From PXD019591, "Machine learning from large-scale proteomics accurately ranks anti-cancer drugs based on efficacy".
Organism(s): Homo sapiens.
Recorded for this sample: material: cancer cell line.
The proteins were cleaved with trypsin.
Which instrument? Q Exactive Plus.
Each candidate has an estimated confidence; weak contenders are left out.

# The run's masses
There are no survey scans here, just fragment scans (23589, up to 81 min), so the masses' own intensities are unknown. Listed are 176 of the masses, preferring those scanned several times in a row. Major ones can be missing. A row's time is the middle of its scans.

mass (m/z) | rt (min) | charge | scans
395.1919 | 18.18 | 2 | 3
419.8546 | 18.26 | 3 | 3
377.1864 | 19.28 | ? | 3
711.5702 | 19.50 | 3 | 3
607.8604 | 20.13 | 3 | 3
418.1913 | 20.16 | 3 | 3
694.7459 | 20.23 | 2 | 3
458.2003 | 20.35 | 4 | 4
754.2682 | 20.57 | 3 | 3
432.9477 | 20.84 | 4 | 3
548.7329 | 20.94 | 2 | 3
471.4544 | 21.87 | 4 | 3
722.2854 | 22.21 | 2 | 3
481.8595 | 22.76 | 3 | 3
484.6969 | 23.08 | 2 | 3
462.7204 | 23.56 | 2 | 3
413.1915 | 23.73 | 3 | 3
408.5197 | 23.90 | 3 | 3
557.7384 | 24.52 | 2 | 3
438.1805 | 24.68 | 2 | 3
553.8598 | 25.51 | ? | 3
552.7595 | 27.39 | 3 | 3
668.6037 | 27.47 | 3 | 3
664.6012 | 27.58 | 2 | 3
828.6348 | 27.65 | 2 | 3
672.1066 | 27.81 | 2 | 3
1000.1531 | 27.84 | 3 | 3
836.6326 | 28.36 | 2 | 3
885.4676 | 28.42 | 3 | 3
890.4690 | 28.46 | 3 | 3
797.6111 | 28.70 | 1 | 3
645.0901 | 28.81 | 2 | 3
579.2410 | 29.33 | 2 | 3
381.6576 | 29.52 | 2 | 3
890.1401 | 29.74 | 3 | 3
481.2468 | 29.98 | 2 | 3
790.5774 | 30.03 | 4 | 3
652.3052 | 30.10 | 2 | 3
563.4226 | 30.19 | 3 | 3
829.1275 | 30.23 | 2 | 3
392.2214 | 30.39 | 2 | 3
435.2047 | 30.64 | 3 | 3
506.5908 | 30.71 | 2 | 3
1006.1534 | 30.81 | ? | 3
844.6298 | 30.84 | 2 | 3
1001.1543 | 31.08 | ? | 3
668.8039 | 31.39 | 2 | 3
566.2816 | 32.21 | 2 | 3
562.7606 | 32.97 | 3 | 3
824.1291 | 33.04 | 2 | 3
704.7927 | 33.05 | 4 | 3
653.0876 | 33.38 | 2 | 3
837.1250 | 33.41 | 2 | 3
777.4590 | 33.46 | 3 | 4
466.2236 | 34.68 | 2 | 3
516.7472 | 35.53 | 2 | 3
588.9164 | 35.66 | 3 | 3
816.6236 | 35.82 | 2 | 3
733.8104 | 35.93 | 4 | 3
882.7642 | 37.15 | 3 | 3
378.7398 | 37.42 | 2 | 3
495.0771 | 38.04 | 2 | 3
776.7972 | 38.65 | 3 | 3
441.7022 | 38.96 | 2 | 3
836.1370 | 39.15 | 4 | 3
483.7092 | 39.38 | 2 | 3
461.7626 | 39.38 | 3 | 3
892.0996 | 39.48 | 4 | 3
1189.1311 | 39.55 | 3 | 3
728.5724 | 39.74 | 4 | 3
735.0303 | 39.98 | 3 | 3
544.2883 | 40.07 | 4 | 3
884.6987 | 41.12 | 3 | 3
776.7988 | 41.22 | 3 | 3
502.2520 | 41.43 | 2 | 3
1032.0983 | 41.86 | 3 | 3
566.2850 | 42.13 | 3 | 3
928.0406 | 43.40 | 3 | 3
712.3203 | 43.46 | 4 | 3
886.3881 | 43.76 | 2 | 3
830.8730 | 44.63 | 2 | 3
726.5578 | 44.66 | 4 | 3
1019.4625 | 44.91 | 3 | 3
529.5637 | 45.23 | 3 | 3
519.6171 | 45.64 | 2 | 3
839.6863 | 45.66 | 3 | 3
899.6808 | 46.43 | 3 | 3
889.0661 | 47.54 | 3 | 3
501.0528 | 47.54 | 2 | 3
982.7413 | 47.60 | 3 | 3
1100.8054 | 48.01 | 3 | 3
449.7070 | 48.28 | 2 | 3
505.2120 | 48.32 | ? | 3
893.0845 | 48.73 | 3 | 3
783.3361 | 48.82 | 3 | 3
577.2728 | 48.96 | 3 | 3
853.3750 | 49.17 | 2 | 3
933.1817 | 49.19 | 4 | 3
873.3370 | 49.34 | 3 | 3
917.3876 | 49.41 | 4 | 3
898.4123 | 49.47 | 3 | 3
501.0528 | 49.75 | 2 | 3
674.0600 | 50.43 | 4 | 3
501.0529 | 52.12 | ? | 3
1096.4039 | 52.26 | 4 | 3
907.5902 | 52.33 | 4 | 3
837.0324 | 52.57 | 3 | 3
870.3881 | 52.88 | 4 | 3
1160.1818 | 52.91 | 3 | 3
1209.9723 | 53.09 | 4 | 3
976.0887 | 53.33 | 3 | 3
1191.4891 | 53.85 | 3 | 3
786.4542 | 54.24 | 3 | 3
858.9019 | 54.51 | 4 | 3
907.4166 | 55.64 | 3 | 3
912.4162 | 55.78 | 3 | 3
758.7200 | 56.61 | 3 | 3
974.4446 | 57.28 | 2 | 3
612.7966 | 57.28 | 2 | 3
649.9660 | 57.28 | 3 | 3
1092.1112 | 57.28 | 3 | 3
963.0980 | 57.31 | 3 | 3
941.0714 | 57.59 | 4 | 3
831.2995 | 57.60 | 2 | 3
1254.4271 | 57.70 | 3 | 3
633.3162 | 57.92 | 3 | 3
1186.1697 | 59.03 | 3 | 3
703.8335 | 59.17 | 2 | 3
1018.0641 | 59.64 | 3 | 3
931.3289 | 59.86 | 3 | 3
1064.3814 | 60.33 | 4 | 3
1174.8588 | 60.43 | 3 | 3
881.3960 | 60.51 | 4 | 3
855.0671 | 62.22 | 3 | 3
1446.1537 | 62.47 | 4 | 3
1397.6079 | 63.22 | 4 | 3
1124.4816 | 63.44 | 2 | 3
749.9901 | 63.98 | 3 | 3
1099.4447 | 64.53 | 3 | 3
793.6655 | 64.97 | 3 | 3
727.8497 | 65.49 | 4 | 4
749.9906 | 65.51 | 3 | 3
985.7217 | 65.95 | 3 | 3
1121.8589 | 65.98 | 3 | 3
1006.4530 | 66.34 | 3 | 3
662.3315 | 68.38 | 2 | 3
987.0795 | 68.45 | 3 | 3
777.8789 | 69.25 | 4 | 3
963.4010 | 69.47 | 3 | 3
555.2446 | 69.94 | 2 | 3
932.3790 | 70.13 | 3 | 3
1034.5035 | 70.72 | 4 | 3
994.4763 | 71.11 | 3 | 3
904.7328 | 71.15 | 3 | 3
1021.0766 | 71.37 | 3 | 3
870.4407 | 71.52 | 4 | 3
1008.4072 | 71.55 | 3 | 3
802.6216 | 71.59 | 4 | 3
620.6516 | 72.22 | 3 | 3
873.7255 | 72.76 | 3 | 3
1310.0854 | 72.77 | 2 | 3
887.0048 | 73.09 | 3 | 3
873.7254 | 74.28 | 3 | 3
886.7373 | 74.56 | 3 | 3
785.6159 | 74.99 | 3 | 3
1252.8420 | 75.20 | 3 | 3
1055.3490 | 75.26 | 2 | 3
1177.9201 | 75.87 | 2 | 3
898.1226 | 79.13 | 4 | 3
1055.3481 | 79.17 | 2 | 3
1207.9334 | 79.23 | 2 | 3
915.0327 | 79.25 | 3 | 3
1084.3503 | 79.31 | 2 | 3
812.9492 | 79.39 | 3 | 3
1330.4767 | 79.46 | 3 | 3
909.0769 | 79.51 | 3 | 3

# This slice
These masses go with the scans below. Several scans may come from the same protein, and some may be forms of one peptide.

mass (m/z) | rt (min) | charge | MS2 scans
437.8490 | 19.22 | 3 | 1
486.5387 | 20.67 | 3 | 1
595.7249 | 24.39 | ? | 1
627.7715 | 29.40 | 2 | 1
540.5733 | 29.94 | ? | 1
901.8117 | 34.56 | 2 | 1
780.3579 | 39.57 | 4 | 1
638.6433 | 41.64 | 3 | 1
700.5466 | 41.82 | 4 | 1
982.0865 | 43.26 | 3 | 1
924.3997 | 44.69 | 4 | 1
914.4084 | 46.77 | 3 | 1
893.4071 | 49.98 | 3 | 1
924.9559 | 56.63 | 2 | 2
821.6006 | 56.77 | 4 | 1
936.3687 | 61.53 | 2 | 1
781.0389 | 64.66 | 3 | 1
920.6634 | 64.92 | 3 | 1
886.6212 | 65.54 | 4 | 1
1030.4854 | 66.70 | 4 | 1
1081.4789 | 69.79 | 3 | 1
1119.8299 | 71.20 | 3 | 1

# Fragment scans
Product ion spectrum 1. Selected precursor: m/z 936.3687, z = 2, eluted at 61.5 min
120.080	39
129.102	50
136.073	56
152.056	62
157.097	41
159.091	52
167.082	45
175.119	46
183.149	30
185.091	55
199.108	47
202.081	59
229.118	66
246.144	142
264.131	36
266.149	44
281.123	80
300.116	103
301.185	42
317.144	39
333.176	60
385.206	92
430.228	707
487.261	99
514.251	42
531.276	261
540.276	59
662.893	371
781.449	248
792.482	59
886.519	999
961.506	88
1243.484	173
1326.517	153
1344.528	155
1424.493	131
Fragment assignments: 246.144 (y2 +NI) | 333.176 (y3 +S) | 430.228 (y4 +P) | 531.276 (y5 +T) | 229.118 (y2-NH3) | 514.251 (y5-NH3) | 1243.484 (b12-H3PO4) | 1344.528 (b13-H3PO4) | 1424.493 (b13-H2O) | 159.091 (imm. W)
Ranking:
1. KDDS(ph)DDDGGGWITPSNI, probability 0.90

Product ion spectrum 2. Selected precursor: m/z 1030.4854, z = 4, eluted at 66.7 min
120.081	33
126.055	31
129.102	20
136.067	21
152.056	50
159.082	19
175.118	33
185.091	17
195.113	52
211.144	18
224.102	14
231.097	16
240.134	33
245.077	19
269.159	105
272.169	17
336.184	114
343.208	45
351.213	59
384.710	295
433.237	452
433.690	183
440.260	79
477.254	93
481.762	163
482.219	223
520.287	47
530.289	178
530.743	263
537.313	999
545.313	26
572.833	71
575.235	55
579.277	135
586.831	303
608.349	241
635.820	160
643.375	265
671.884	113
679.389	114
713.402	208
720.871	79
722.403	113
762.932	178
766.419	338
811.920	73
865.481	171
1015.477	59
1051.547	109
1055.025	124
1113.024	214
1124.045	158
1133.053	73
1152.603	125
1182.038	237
Fragment assignments: 175.118 (y1 +R) | 343.208 (y3 +PA) | 440.260 (y4 +P) | 537.313 (y5 +P) | 269.159 (y5++) | 608.349 (y6 +A) | 679.389 (y7 +A) | 766.419 (y8 +S) | 865.481 (y9 +V) | 1051.547 (y11 +GE) | 1152.603 (y12 +T) | 1113.024 (y21++) | 575.235 (b5) | 482.219 (b9++) | 530.743 (b10++ +P) | 579.277 (b11++ +P) | 635.820 (b12++ +L) | 720.871 (b14++ +LG) | 520.287 (y5-NH3) | 224.102 (b3-H3PO4) | 477.254 (b5-H3PO4) | 336.184 (b7-H3PO4++) | 384.710 (b8-H3PO4++) | 433.237 (b9-H3PO4++) | 481.762 (b10-H3PO4++) | 586.831 (b12-H3PO4++) | 643.375 (b13-H3PO4++) | 671.884 (b14-H3PO4++) | 722.403 (b15-H3PO4++) | 811.920 (b16-H2O++) | 185.091 (internal-PS) | 195.113 (internal-PP) | 211.144 (internal-PL) | 240.134 (internal-AAP) | 351.213 (internal-PPR)
Ranking:
1. GS(ph)PPRPPPPPPLLGTVSS(ph)PSSS(ph)PTHLWTGEVSAAPPPAR, probability 0.40
2. GS(ph)PPRPPPPPPLLGTVSS(ph)PSS(ph)SPTHLWTGEVSAAPPPAR, probability 0.10
3. GS(ph)PPRPPPPPPLLGTVSS(ph)PS(ph)SSPTHLWTGEVSAAPPPAR, probability 0.10
4. GS(ph)PPRPPPPPPLLGTVS(ph)SPSSS(ph)PTHLWTGEVSAAPPPAR, probability 0.05
Too few site-determining ions to place the modification firmly.

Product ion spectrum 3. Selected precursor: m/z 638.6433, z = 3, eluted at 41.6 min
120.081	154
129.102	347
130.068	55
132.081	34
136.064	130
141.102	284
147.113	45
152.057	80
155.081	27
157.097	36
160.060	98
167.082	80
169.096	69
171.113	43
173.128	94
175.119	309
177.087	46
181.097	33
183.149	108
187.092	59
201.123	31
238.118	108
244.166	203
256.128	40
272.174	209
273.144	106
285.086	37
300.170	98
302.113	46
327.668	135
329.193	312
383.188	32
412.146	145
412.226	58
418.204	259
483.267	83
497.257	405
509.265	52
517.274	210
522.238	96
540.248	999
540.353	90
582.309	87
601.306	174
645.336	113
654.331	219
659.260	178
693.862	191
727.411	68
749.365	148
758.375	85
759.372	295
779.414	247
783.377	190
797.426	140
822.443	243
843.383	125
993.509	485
Fragment assignments: 175.119 (y1 +R) | 418.204 (y4 +AGD) | 517.274 (y5 +V) | 654.331 (y6 +H) | 327.668 (y6++) | 783.377 (y7 +E) | 993.509 (y9 +PL) | 497.257 (y9++) | 582.309 (y11++ +GL) | 383.188 (y7-H2O++)
Ranking:
1. KT(ph)PSQEGLPLEHVAGDR, probability 0.75
2. KTPS(ph)QEGLPLEHVAGDR, probability 0.10
Too few site-determining ions to place the modification firmly.

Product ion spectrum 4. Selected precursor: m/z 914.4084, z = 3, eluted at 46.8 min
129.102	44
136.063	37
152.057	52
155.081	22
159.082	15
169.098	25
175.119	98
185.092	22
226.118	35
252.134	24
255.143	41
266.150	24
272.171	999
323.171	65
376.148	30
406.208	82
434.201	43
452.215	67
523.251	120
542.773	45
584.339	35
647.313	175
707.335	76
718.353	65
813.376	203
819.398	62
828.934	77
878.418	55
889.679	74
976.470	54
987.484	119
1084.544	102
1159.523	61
Fragment assignments: 175.119 (y1 +R) | 272.171 (y2 +P) | 647.313 (y5 +PYD) | 718.353 (y6 +A) | 819.398 (y7 +T) | 987.484 (y9 +PA) | 1084.544 (y10 +P) | 542.773 (y10++) | 155.081 (b2 +PG) | 252.134 (b3 +P) | 323.171 (b4 +A) | 452.215 (b5 +E) | 523.251 (b6 +A) | 707.335 (b8 +PS) | 976.470 (b11 +PTA) | 255.143 (y2-NH3) | 434.201 (b5-H2O) | 169.098 (internal-PA) | 185.092 (internal-PS) | 226.118 (internal-GPA) | 266.150 (internal-PPA) | 376.148 (internal-PYD)
Ranking:
1. PGPAEAPSPTASPSGDAS(ph)PPATAPYDPR, probability 0.55
2. PGPAEAPSPTAS(ph)PSGDASPPATAPYDPR, probability 0.35
3. PGPAEAPSPTASPS(ph)GDASPPATAPYDPR, probability 0.05
Too few site-determining ions to place the modification firmly.

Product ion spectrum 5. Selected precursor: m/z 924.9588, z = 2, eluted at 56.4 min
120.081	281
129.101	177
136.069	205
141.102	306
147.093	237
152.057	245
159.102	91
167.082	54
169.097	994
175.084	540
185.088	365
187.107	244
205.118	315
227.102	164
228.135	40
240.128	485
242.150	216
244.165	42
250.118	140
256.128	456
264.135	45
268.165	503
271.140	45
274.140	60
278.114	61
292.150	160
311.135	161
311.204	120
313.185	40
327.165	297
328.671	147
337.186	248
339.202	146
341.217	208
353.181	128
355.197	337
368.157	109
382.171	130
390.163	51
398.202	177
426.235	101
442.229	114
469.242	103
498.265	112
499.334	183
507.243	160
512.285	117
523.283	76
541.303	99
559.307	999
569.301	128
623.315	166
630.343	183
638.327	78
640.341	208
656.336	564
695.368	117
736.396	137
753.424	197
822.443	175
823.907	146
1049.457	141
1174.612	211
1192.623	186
Fragment assignments: 205.118 (y2 +SV) | 292.150 (y3 +S) | 559.307 (y6 +PAV) | 630.343 (y7 +A) | 242.150 (b2 +LQ) | 498.265 (b4 +QQ) | 569.301 (b5 +A) | 640.341 (b6 +A) | 753.424 (b7 +L) | 187.107 (y2-H2O) | 274.140 (y3-H2O) | 353.181 (b3-NH3) | 623.315 (b6-NH3) | 736.396 (b7-NH3) | 822.443 (b8-H3PO4) | 1192.623 (b12-H3PO4) | 541.303 (a5) | 268.165 (internal-PAV) | 271.140 (internal-QAA) | 339.202 (internal-APAV) | 355.197 (internal-PAVS) | 442.229 (internal-PAVSS)
Ranking:
1. LQQQAALS(ph)PTTAPAVSSV, probability 0.90

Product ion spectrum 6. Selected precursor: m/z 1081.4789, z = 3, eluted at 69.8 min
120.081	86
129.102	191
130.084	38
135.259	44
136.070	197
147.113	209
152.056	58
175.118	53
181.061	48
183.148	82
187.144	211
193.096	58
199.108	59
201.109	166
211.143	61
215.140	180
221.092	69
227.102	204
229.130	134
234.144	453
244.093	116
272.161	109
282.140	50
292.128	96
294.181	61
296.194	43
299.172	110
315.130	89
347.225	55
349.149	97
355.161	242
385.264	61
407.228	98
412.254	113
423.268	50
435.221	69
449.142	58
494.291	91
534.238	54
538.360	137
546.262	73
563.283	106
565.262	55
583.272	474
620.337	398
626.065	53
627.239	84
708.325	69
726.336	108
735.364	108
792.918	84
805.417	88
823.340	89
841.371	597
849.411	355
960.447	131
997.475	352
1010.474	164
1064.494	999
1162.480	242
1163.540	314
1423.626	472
Fragment assignments: 147.113 (y1 +K) | 234.144 (y2 +S) | 347.225 (y3 +I) | 494.291 (y4 +F) | 1162.480 (y10) | 215.140 (b2 +TL) | 272.161 (b3 +G) | 435.221 (b4 +Y) | 563.283 (b5 +Q) | 726.336 (b6 +Y) | 841.371 (b7 +D) | 1423.626 (b12) | 129.102 (y1-H2O) | 130.084 (y1-NH3) | 620.337 (y6-H3PO4) | 735.364 (y7-H3PO4) | 849.411 (y8-H3PO4) | 1064.494 (y10-H3PO4) | 546.262 (b5-NH3) | 708.325 (b6-H2O) | 187.144 (a2) | 407.228 (a4) | 193.096 (internal-GY-CO) | 199.108 (internal-PE-CO) | 221.092 (internal-GY) | 227.102 (internal-PE) | 244.093 (internal-EN) | 292.128 (internal-YQ) | 315.130 (internal-AEN) | 349.149 (internal-GYQ) | 355.161 (internal-PEQ) | 583.272 (internal-PEQLD) | 120.081 (imm. F)
Ranking:
1. TLGYQYDPEQLDLAENMVSQNDGS(ph)FISK, probability 0.99

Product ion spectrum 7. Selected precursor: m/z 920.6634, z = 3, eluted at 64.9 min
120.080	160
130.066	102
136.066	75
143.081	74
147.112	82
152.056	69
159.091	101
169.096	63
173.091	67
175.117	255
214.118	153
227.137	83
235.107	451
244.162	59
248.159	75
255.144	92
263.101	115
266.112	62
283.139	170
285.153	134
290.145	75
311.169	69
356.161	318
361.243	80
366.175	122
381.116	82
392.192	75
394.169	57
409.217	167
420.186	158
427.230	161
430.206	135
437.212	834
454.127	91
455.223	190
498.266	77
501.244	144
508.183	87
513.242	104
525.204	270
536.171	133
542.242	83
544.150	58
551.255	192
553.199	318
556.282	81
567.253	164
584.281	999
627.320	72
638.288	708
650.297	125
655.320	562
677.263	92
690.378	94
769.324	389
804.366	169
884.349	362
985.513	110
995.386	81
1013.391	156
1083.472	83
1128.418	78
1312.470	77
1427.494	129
Fragment assignments: -
Ranking: unknown

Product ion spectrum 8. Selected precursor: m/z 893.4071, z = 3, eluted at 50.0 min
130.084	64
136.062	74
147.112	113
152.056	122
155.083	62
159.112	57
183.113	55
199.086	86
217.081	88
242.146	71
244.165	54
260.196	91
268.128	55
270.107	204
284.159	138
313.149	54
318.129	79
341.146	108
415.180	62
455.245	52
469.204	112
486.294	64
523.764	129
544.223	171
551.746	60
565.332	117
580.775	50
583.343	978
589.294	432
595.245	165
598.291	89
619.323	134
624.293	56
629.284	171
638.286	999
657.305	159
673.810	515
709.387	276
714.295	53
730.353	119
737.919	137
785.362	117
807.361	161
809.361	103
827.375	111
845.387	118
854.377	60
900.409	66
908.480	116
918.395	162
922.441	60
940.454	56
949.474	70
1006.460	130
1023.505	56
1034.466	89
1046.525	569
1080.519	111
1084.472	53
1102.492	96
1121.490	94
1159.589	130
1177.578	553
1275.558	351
Fragment assignments: 147.112 (y1 +K) | 260.196 (y2 +L) | 486.294 (y4 +PE) | 583.343 (y5 +P) | 807.361 (y7 +GS(ph)) | 1006.460 (y9 +AQ) | 1121.490 (y10 +D) | 1275.558 (y12 +PG) | 638.286 (y12++) | 845.387 (b8) | 130.084 (y1-NH3) | 565.332 (y5-H2O) | 709.387 (y7-H3PO4) | 918.395 (y8-NH3) | 908.480 (y9-H3PO4) | 1023.505 (y10-H3PO4) | 1080.519 (y11-H3PO4) | 1177.578 (y12-H3PO4) | 589.294 (y12-H3PO4++) | 629.284 (y12-H2O++) | 183.113 (b2-H2O) | 284.159 (b3-H2O) | 827.375 (b8-H2O) | 940.454 (b9-H2O) | 155.083 (internal-PG) | 217.081 (internal-SE) | 270.107 (internal-PGD) | 318.129 (internal-STE) | 341.146 (internal-PGDA) | 415.180 (internal-PSTE) | 469.204 (internal-PGDAQ) | 544.223 (internal-PSTEE) | 657.305 (internal-PSTEEI)
Ranking:
1. ISTPSTEEIQSETPGDAQGS(ph)PPELK, probability 0.90

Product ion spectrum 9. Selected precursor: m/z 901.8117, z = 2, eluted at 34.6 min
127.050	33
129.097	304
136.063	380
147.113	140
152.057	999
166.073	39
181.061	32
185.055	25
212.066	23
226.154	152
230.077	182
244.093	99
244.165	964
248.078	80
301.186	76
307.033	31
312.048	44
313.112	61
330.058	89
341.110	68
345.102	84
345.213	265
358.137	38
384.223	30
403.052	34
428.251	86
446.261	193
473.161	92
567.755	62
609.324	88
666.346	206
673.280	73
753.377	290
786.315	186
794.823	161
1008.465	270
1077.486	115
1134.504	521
Fragment assignments: 147.113 (y1 +K) | 244.165 (y2 +P) | 345.213 (y3 +T) | 446.261 (y4 +T) | 609.324 (y5 +Y) | 666.346 (y6 +G) | 753.377 (y7 +S) | 244.093 (b3 +GAD) | 358.137 (b4 +N) | 473.161 (b5 +D) | 226.154 (y2-H2O) | 428.251 (y4-H2O) | 1008.465 (y10-H3PO4) | 341.110 (b4-NH3) | 230.077 (internal-DN) | 345.102 (internal-DND)
Ranking:
1. GADNDGS(ph)GS(ph)ESGYTTPK, probability 0.98

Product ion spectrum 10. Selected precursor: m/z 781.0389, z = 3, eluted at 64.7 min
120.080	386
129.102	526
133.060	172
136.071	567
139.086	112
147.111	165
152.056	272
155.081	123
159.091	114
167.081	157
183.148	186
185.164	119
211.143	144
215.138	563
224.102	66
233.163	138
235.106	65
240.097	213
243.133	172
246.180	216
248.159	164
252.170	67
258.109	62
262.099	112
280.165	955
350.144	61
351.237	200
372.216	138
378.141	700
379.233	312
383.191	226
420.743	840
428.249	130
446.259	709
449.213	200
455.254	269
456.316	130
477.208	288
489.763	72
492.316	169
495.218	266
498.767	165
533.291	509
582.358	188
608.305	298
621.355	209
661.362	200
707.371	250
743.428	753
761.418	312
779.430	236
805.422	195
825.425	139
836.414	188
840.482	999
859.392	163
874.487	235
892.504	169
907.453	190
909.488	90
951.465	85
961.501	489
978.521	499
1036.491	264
Fragment assignments: -
Ranking: no confident match

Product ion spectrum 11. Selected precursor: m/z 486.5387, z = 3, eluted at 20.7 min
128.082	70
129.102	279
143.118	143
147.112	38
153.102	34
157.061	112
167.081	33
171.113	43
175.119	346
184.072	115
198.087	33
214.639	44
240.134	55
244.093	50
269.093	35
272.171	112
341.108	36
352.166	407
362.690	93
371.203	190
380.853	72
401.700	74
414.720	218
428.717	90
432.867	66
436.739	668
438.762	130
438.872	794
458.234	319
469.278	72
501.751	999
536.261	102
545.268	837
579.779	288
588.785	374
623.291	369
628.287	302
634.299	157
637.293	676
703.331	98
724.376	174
Fragment assignments: 175.119 (y1 +R) | 272.171 (y2 +P) | 214.639 (y3++ +R) | 371.203 (y6++ +PSE) | 414.720 (y7++ +S) | 458.234 (y8++ +S) | 501.751 (y9++ +S) | 545.268 (y10++ +S) | 588.785 (y11++ +S) | 724.376 (y6-NH3) | 362.690 (y6-NH3++) | 536.261 (y10-H2O++) | 579.779 (y11-H2O++) | 623.291 (y12-H3PO4++) | 184.072 (b2-H3PO4)
Ranking:
1. NS(ph)SSSSSPSERPR, probability 0.75
2. NSS(ph)SSSSPSERPR, probability 0.20
Too few site-determining ions to place the modification firmly.

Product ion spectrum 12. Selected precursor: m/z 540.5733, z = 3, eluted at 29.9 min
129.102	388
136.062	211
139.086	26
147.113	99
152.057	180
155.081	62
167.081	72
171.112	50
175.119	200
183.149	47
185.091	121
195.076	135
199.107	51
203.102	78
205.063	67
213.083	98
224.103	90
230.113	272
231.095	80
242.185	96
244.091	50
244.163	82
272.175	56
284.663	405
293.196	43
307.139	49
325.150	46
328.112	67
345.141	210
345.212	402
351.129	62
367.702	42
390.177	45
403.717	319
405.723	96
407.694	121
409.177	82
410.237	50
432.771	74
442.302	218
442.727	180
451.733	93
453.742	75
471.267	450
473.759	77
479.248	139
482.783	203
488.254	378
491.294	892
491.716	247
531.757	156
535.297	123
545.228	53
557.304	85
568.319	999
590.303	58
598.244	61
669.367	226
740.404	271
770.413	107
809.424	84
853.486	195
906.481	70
Fragment assignments: 175.119 (y1 +R) | 471.267 (y4 +PQA) | 568.319 (y5 +P) | 284.663 (y5++) | 669.367 (y6 +T) | 770.413 (y7 +T) | 230.113 (b2 +TQ) | 345.141 (b3 +D) | 809.424 (y8-H2O) | 906.481 (y9-H2O) | 453.742 (y9-H2O++) | 213.083 (b2-NH3) | 328.112 (b3-NH3) | 598.244 (b6-H3PO4)
Ranking:
1. TQDPSS(ph)PGTTPPQAR, probability 0.70
2. TQDPS(ph)SPGTTPPQAR, probability 0.15
3. TQDPSSPGT(ph)TPPQAR, probability 0.10
Too few site-determining ions to place the modification firmly.

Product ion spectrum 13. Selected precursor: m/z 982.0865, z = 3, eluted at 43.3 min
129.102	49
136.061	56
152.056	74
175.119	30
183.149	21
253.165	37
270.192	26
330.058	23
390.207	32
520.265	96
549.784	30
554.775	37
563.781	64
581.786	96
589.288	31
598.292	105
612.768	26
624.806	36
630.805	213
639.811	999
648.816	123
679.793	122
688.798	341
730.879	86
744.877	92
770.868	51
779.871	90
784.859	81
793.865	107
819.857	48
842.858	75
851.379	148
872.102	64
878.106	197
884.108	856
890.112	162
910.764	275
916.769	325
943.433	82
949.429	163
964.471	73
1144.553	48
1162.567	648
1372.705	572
Fragment assignments: 175.119 (y1 +R) | 390.207 (y3 +NT) | 851.379 (y8) | 964.471 (y9 +I) | 1162.567 (y11 +PT) | 581.786 (y11++) | 1372.705 (y13 +PL) | 270.192 (b2 +LR) | 612.768 (b10++) | 1144.553 (y11-H2O) | 253.165 (b2-NH3) | 520.265 (b9-H3PO4++) | 563.781 (b10-H3PO4++) | 842.858 (b14-H3PO4++) | 949.429 (p-H3PO4+++)
Ranking:
1. LREQGTES(ph)RSS(ph)T(ph)PLPTISSSAENTR, probability 0.30
2. LREQGTESRS(ph)S(ph)T(ph)PLPTISSSAENTR, probability 0.20
3. LREQGT(ph)ESRSS(ph)T(ph)PLPTISSSAENTR, probability 0.15
4. LREQGTES(ph)RS(ph)ST(ph)PLPTISSSAENTR, probability 0.10
Too few site-determining ions to place the modification firmly.

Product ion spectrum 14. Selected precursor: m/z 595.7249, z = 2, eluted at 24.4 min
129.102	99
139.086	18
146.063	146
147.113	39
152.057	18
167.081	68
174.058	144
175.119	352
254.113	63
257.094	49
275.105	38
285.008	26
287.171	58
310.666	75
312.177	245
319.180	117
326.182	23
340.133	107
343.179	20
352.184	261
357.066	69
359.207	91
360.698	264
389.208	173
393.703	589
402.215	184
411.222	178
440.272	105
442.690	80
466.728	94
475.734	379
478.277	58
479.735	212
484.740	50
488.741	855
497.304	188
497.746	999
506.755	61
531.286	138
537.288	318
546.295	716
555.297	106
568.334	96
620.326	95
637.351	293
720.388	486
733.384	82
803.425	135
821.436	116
Fragment assignments: 175.119 (y1 +R) | 312.177 (y2 +H) | 440.272 (y3 +K) | 568.334 (y4 +Q) | 174.058 (b1 +(ac)-M) | 275.105 (b2 +T) | 637.351 (y5-H3PO4) | 319.180 (y5-H3PO4++) | 257.094 (b2-H2O) | 146.063 (a1)
Ranking:
1. (ac)-MTT(ph)S(ph)QKHR, probability 0.90
2. (ac)-MT(ph)TS(ph)QKHR, probability 0.10
Too few site-determining ions to place the modification firmly.

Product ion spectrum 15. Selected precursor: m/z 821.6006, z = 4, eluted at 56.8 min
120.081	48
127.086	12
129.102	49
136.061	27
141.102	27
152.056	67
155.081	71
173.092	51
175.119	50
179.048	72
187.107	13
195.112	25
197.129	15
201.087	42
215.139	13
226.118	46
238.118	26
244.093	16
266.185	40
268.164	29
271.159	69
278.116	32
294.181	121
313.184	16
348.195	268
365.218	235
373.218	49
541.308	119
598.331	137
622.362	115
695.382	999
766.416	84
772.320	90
Fragment assignments: 175.119 (y1 +R) | 373.218 (y3 +PT) | 541.308 (y5 +PA) | 271.159 (y5++) | 598.331 (y6 +G) | 695.382 (y7 +P) | 348.195 (y7++) | 766.416 (y8 +A) | 622.362 (y13++) | 201.087 (b2 +AE) | 173.092 (a2) | 127.086 (internal-PG-CO) | 155.081 (internal-PG) | 195.112 (internal-PP) | 197.129 (internal-PV) | 226.118 (internal-APG) | 268.164 (internal-PVA) | 294.181 (internal-PPV) | 365.218 (internal-PPVA)
Ranking:
1. AEPAS(ph)PDS(ph)PKGSS(ph)ETETEPPVALAPGPAPTR, probability 0.20
2. AEPAS(ph)PDS(ph)PKGS(ph)SETETEPPVALAPGPAPTR, probability 0.20
3. AEPAS(ph)PDS(ph)PKGSSETET(ph)EPPVALAPGPAPTR, probability 0.10
4. AEPAS(ph)PDS(ph)PKGSSET(ph)ETEPPVALAPGPAPTR, probability 0.10
Too few site-determining ions to place the modification firmly.

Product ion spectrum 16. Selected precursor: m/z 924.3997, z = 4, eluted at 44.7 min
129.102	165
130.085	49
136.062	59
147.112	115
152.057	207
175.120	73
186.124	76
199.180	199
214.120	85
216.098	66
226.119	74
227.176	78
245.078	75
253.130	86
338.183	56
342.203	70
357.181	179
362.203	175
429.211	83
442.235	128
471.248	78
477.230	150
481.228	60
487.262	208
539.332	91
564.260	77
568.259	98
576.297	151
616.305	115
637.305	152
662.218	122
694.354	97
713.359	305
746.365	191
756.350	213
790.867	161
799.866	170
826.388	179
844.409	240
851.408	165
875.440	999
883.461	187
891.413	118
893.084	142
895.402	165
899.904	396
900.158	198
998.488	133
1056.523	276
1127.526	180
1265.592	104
Fragment assignments: 147.112 (y1 +K) | 362.203 (y3 +SQ) | 477.230 (y4 +D) | 576.297 (y5 +V) | 713.359 (y6 +H) | 357.181 (y6++) | 883.461 (y8 +GI) | 442.235 (y8++) | 998.488 (y9 +D) | 1127.526 (y10 +E) | 564.260 (y10++) | 227.176 (b2 +IL) | 342.203 (b3 +D) | 471.248 (b4 +E) | 756.350 (b13++) | 799.866 (b14++ +S) | 899.904 (b16++ +LS) | 129.102 (y1-H2O) | 130.085 (y1-NH3) | 790.867 (b14-H2O++) | 891.413 (b16-NH3++) | 199.180 (a2) | 216.098 (internal-SQ) | 245.078 (internal-DE)
Ranking:
1. ILDELDKDDSTHESLSQES(ph)ESEEDGIHVDSQK, probability 0.25
2. ILDELDKDDSTHESLS(ph)QESESEEDGIHVDSQK, probability 0.20
3. ILDELDKDDSTHESLSQESES(ph)EEDGIHVDSQK, probability 0.20
4. ILDELDKDDSTHES(ph)LSQESESEEDGIHVDSQK, probability 0.10
Too few site-determining ions to place the modification firmly.

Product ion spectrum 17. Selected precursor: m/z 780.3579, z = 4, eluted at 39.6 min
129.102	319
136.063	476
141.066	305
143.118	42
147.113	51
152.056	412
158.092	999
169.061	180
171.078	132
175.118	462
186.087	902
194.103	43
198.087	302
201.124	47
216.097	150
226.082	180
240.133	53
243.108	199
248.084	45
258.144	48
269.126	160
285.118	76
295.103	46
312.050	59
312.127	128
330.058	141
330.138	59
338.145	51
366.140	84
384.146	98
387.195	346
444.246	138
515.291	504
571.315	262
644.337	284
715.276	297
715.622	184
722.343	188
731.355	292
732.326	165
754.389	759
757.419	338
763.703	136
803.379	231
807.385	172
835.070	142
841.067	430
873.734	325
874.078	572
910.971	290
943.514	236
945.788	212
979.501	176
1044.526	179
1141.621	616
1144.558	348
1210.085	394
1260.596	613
Fragment assignments: 175.118 (y1 +R) | 387.195 (y3 +PD) | 194.103 (y3++) | 515.291 (y4 +K) | 644.337 (y5 +E) | 757.419 (y6 +L) | 943.514 (y8 +SV) | 1141.621 (y10 +PT) | 571.315 (y10++) | 803.379 (y14++) | 873.734 (y23+++) | 186.087 (b2 +NA) | 243.108 (b3 +G) | 330.138 (b4 +S) | 732.326 (b8) | 754.389 (y14-H3PO4++) | 910.971 (y17-H3PO4++) | 979.501 (y18-H3PO4++) | 169.061 (b2-NH3) | 226.082 (b3-NH3) | 312.127 (b4-H2O) | 384.146 (b5-NH3) | 158.092 (a2) | 198.087 (internal-AGS-H2O) | 201.124 (internal-VT) | 216.097 (internal-AGS) | 240.133 (internal-EK-H2O) | 258.144 (internal-EK) | 338.145 (internal-EHA)
Ranking:
1. NAGSAVTMSDEHANKPAES(ph)PTSVLEKPDR, probability 0.99

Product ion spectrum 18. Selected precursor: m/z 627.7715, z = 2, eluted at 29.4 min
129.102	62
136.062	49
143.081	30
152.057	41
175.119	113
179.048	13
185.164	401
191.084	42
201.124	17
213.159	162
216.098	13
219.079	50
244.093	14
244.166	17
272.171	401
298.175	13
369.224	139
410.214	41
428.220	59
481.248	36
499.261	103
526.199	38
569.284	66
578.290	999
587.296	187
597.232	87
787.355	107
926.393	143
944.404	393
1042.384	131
Fragment assignments: 175.119 (y1 +R) | 272.171 (y2 +P) | 526.199 (y4 +SS(ph)) | 597.232 (y5 +A) | 1042.384 (y9) | 213.159 (b2 +VL) | 428.220 (y4-H3PO4) | 499.261 (y5-H3PO4) | 944.404 (y9-H3PO4) | 185.164 (a2) | 201.124 (internal-LS) | 216.098 (internal-NE-CO) | 244.093 (internal-NE)
Ranking:
1. VLSDNEASS(ph)PR, probability 0.95
2. VLSDNEAS(ph)SPR, probability 0.05
Too few site-determining ions to place the modification firmly.

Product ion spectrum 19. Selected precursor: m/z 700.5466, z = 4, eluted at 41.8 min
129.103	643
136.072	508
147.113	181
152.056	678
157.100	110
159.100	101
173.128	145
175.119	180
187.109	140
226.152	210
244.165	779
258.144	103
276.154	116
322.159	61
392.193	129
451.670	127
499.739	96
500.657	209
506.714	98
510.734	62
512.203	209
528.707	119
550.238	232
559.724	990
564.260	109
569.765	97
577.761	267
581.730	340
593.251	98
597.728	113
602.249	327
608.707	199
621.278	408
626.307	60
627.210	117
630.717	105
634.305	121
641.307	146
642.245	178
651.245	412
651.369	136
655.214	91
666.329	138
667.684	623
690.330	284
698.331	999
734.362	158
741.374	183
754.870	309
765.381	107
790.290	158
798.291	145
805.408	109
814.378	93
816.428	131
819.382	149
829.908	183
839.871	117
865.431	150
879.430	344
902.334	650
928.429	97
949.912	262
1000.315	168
Fragment assignments: 147.113 (y1 +K) | 276.154 (y2 +E) | 1000.315 (y8) | 500.657 (y8++) | 741.374 (b7) | 641.307 (b12++) | 698.331 (b13++ +N) | 754.870 (b14++ +L) | 129.103 (y1-H2O) | 258.144 (y2-H2O) | 902.334 (y8-H3PO4) | 451.670 (y8-H3PO4++) | 136.072 (imm. Y)
Ranking:
1. AGIPQHHPPM(ox)AQNLQYPDDS(ph)DDEK, probability 0.90

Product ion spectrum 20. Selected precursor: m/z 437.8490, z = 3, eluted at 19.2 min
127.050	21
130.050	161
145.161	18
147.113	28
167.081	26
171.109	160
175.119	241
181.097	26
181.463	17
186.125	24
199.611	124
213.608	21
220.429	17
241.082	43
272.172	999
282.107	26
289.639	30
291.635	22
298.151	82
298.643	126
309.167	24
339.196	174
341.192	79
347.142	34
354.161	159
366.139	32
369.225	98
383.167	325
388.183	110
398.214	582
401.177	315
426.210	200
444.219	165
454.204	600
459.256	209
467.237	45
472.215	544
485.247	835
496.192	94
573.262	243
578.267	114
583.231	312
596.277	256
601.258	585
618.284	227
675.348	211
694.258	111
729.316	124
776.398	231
Fragment assignments: 175.119 (y1 +R) | 272.172 (y2 +P) | 496.192 (y4 +GS(ph)) | 401.177 (b3 +ERD) | 472.215 (b4 +A) | 601.258 (b5 +E) | 729.316 (b6 +Q) | 341.192 (y3-H3PO4) | 398.214 (y4-H3PO4) | 199.611 (y4-H3PO4++) | 485.247 (y5-H3PO4) | 694.258 (y6-NH3) | 347.142 (y6-H2O++) | 383.167 (b3-H2O) | 454.204 (b4-H2O) | 444.219 (a4) | 573.262 (a5)
Ranking:
1. ERDAEQSGS(ph)PR, probability 0.99

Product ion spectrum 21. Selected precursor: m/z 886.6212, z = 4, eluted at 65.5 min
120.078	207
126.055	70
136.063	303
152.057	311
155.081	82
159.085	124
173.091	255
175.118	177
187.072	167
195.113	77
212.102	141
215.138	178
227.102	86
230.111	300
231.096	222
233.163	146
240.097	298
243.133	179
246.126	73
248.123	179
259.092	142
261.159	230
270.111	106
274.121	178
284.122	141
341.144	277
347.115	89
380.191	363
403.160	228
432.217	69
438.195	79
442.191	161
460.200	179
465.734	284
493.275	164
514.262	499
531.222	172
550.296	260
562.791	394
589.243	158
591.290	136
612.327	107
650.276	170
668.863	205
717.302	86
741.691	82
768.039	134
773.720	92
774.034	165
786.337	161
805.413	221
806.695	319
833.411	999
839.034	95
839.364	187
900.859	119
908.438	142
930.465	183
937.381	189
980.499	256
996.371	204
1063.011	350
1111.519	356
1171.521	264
Fragment assignments: 175.118 (y1 +R) | 432.217 (y3 +QE) | 243.133 (b2 +LE) | 380.191 (b3 +H) | 493.275 (b4 +L) | 550.296 (b5 +G) | 833.411 (b8 +PGE) | 930.465 (b9 +P) | 465.734 (b9++) | 514.262 (b10++ +P) | 562.791 (b11++ +P) | 612.327 (b12++ +V) | 668.863 (b13++ +L) | 215.138 (a2) | 805.413 (a8) | 212.102 (internal-GPG) | 284.122 (internal-PGE) | 341.144 (internal-GPGE)
Ranking:
1. LEHLGPGEPPPVLLLQDDRHS(ph)T(ph)S(ph)SS(ph)EQER, probability 0.30
2. LEHLGPGEPPPVLLLQDDRHS(ph)T(ph)S(ph)S(ph)SEQER, probability 0.20
3. LEHLGPGEPPPVLLLQDDRHS(ph)TS(ph)S(ph)S(ph)EQER, probability 0.10
4. LEHLGPGEPPPVLLLQDDRHS(ph)T(ph)SS(ph)S(ph)EQER, probability 0.05
Too few site-determining ions to place the modification firmly.

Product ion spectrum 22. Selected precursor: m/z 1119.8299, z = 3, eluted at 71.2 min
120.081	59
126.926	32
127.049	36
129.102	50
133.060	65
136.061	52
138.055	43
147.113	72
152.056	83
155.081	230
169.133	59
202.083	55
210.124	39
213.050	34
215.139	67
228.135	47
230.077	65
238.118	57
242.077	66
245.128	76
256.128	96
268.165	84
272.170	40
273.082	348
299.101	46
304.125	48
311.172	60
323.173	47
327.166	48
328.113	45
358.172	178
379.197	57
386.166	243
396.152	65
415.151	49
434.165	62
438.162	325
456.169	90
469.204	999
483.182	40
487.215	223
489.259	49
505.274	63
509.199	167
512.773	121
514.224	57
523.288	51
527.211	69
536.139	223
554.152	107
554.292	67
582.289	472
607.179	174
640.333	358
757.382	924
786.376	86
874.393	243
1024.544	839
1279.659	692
Fragment assignments: 147.113 (y1 +K) | 757.382 (y8) | 379.197 (y8++) | 1024.544 (y11 +PGL) | 512.773 (y11++) | 1279.659 (y14 +PGT) | 640.333 (y14++) | 554.152 (b5) | 129.102 (y1-H2O) | 554.292 (y12-H2O++) | 456.169 (b5-H3PO4) | 536.139 (b5-H2O) | 527.211 (b6-H3PO4) | 607.179 (b6-H2O) | 155.081 (internal-GP) | 238.118 (internal-PGT-H2O) | 245.128 (internal-PF) | 256.128 (internal-PGT) | 268.165 (internal-PGL) | 328.113 (internal-DDP) | 514.224 (internal-PGSTGN) | 523.288 (internal-PGTPGL) | 120.081 (imm. F)
Ranking:
1. (ac)-AGS(ph)DTAPFLSQADDPDDGPVPGTPGLPGSTGNPK, probability 0.50
2. (ac)-AGSDT(ph)APFLSQADDPDDGPVPGTPGLPGSTGNPK, probability 0.10
Too few site-determining ions to place the modification firmly.

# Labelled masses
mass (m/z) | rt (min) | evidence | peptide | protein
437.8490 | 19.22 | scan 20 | ERDAEQSGS(ph)PR | NFIC
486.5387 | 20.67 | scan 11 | NS(ph)SSSSSPSERPR (site uncertain) | EML3
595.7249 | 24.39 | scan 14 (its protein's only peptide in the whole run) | (ac)-MTT(ph)S(ph)QKHR (site uncertain) | BANF1 (rests on one peptide)
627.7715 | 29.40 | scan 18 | VLSDNEASS(ph)PR (site uncertain) | GATAD2B
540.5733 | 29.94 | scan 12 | TQDPSS(ph)PGTTPPQAR (site uncertain) | CHAF1B
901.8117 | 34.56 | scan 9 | GADNDGS(ph)GS(ph)ESGYTTPK | NUFIP2
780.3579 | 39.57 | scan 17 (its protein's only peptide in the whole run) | NAGSAVTMSDEHANKPAES(ph)PTSVLEKPDR | ZNF407 (rests on one peptide)
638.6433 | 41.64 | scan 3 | KT(ph)PSQEGLPLEHVAGDR (site uncertain) | TRMT2A
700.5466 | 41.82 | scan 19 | AGIPQHHPPM(ox)AQNLQYPDDS(ph)DDEK | NECTIN1
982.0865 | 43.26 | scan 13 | LREQGTES(ph)RSS(ph)T(ph)PLPTISSSAENTR (only a guess) | TMPO, if the peptide is right
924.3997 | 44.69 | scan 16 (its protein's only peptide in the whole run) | ILDELDKDDSTHESLSQES(ph)ESEEDGIHVDSQK (only a guess) | RPAP3, if the peptide is right (rests on one peptide)
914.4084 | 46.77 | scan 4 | PGPAEAPSPTASPSGDAS(ph)PPATAPYDPR (site uncertain) | ZC3H4
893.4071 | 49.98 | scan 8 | ISTPSTEEIQSETPGDAQGS(ph)PPELK | CHAF1B
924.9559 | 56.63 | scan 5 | LQQQAALS(ph)PTTAPAVSSV | GATAD2B
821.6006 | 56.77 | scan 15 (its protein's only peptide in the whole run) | AEPAS(ph)PDS(ph)PKGSS(ph)ETETEPPVALAPGPAPTR (only a guess) | ESRRA, if the peptide is right (rests on one peptide)
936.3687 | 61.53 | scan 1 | KDDS(ph)DDDGGGWITPSNI | NOB1
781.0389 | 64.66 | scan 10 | unknown | -
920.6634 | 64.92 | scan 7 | unknown | -
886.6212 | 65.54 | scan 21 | LEHLGPGEPPPVLLLQDDRHS(ph)T(ph)S(ph)SS(ph)EQER (only a guess) | FES, if the peptide is right
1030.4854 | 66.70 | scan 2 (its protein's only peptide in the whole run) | GS(ph)PPRPPPPPPLLGTVSS(ph)PSSS(ph)PTHLWTGEVSAAPPPAR (only a guess) | FAM117B, if the peptide is right (rests on one peptide)
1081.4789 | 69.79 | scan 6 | TLGYQYDPEQLDLAENMVSQNDGS(ph)FISK | NECTIN1
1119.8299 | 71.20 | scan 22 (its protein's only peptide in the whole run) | (ac)-AGS(ph)DTAPFLSQADDPDDGPVPGTPGLPGSTGNPK (only a guess) | SPNS1, if the peptide is right (rests on one peptide)

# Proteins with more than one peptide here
- Scans 5 and 18: 2 peptides of Transcriptional repressor p66-beta (GATAD2B, Q8WXI9). These scans cover residues 127-137 and 479-496 of its 593 residues.
- Scans 6 and 19: 2 peptides of Nectin-1 (NECTIN1, Q15223). These scans cover residues 403-426 and 485-512 of its 517 residues.
- Scans 8 and 12: 2 peptides of Chromatin assembly factor 1 subunit B (CHAF1B, Q13112). These scans cover residues 424-438 and 519-543 of its 559 residues.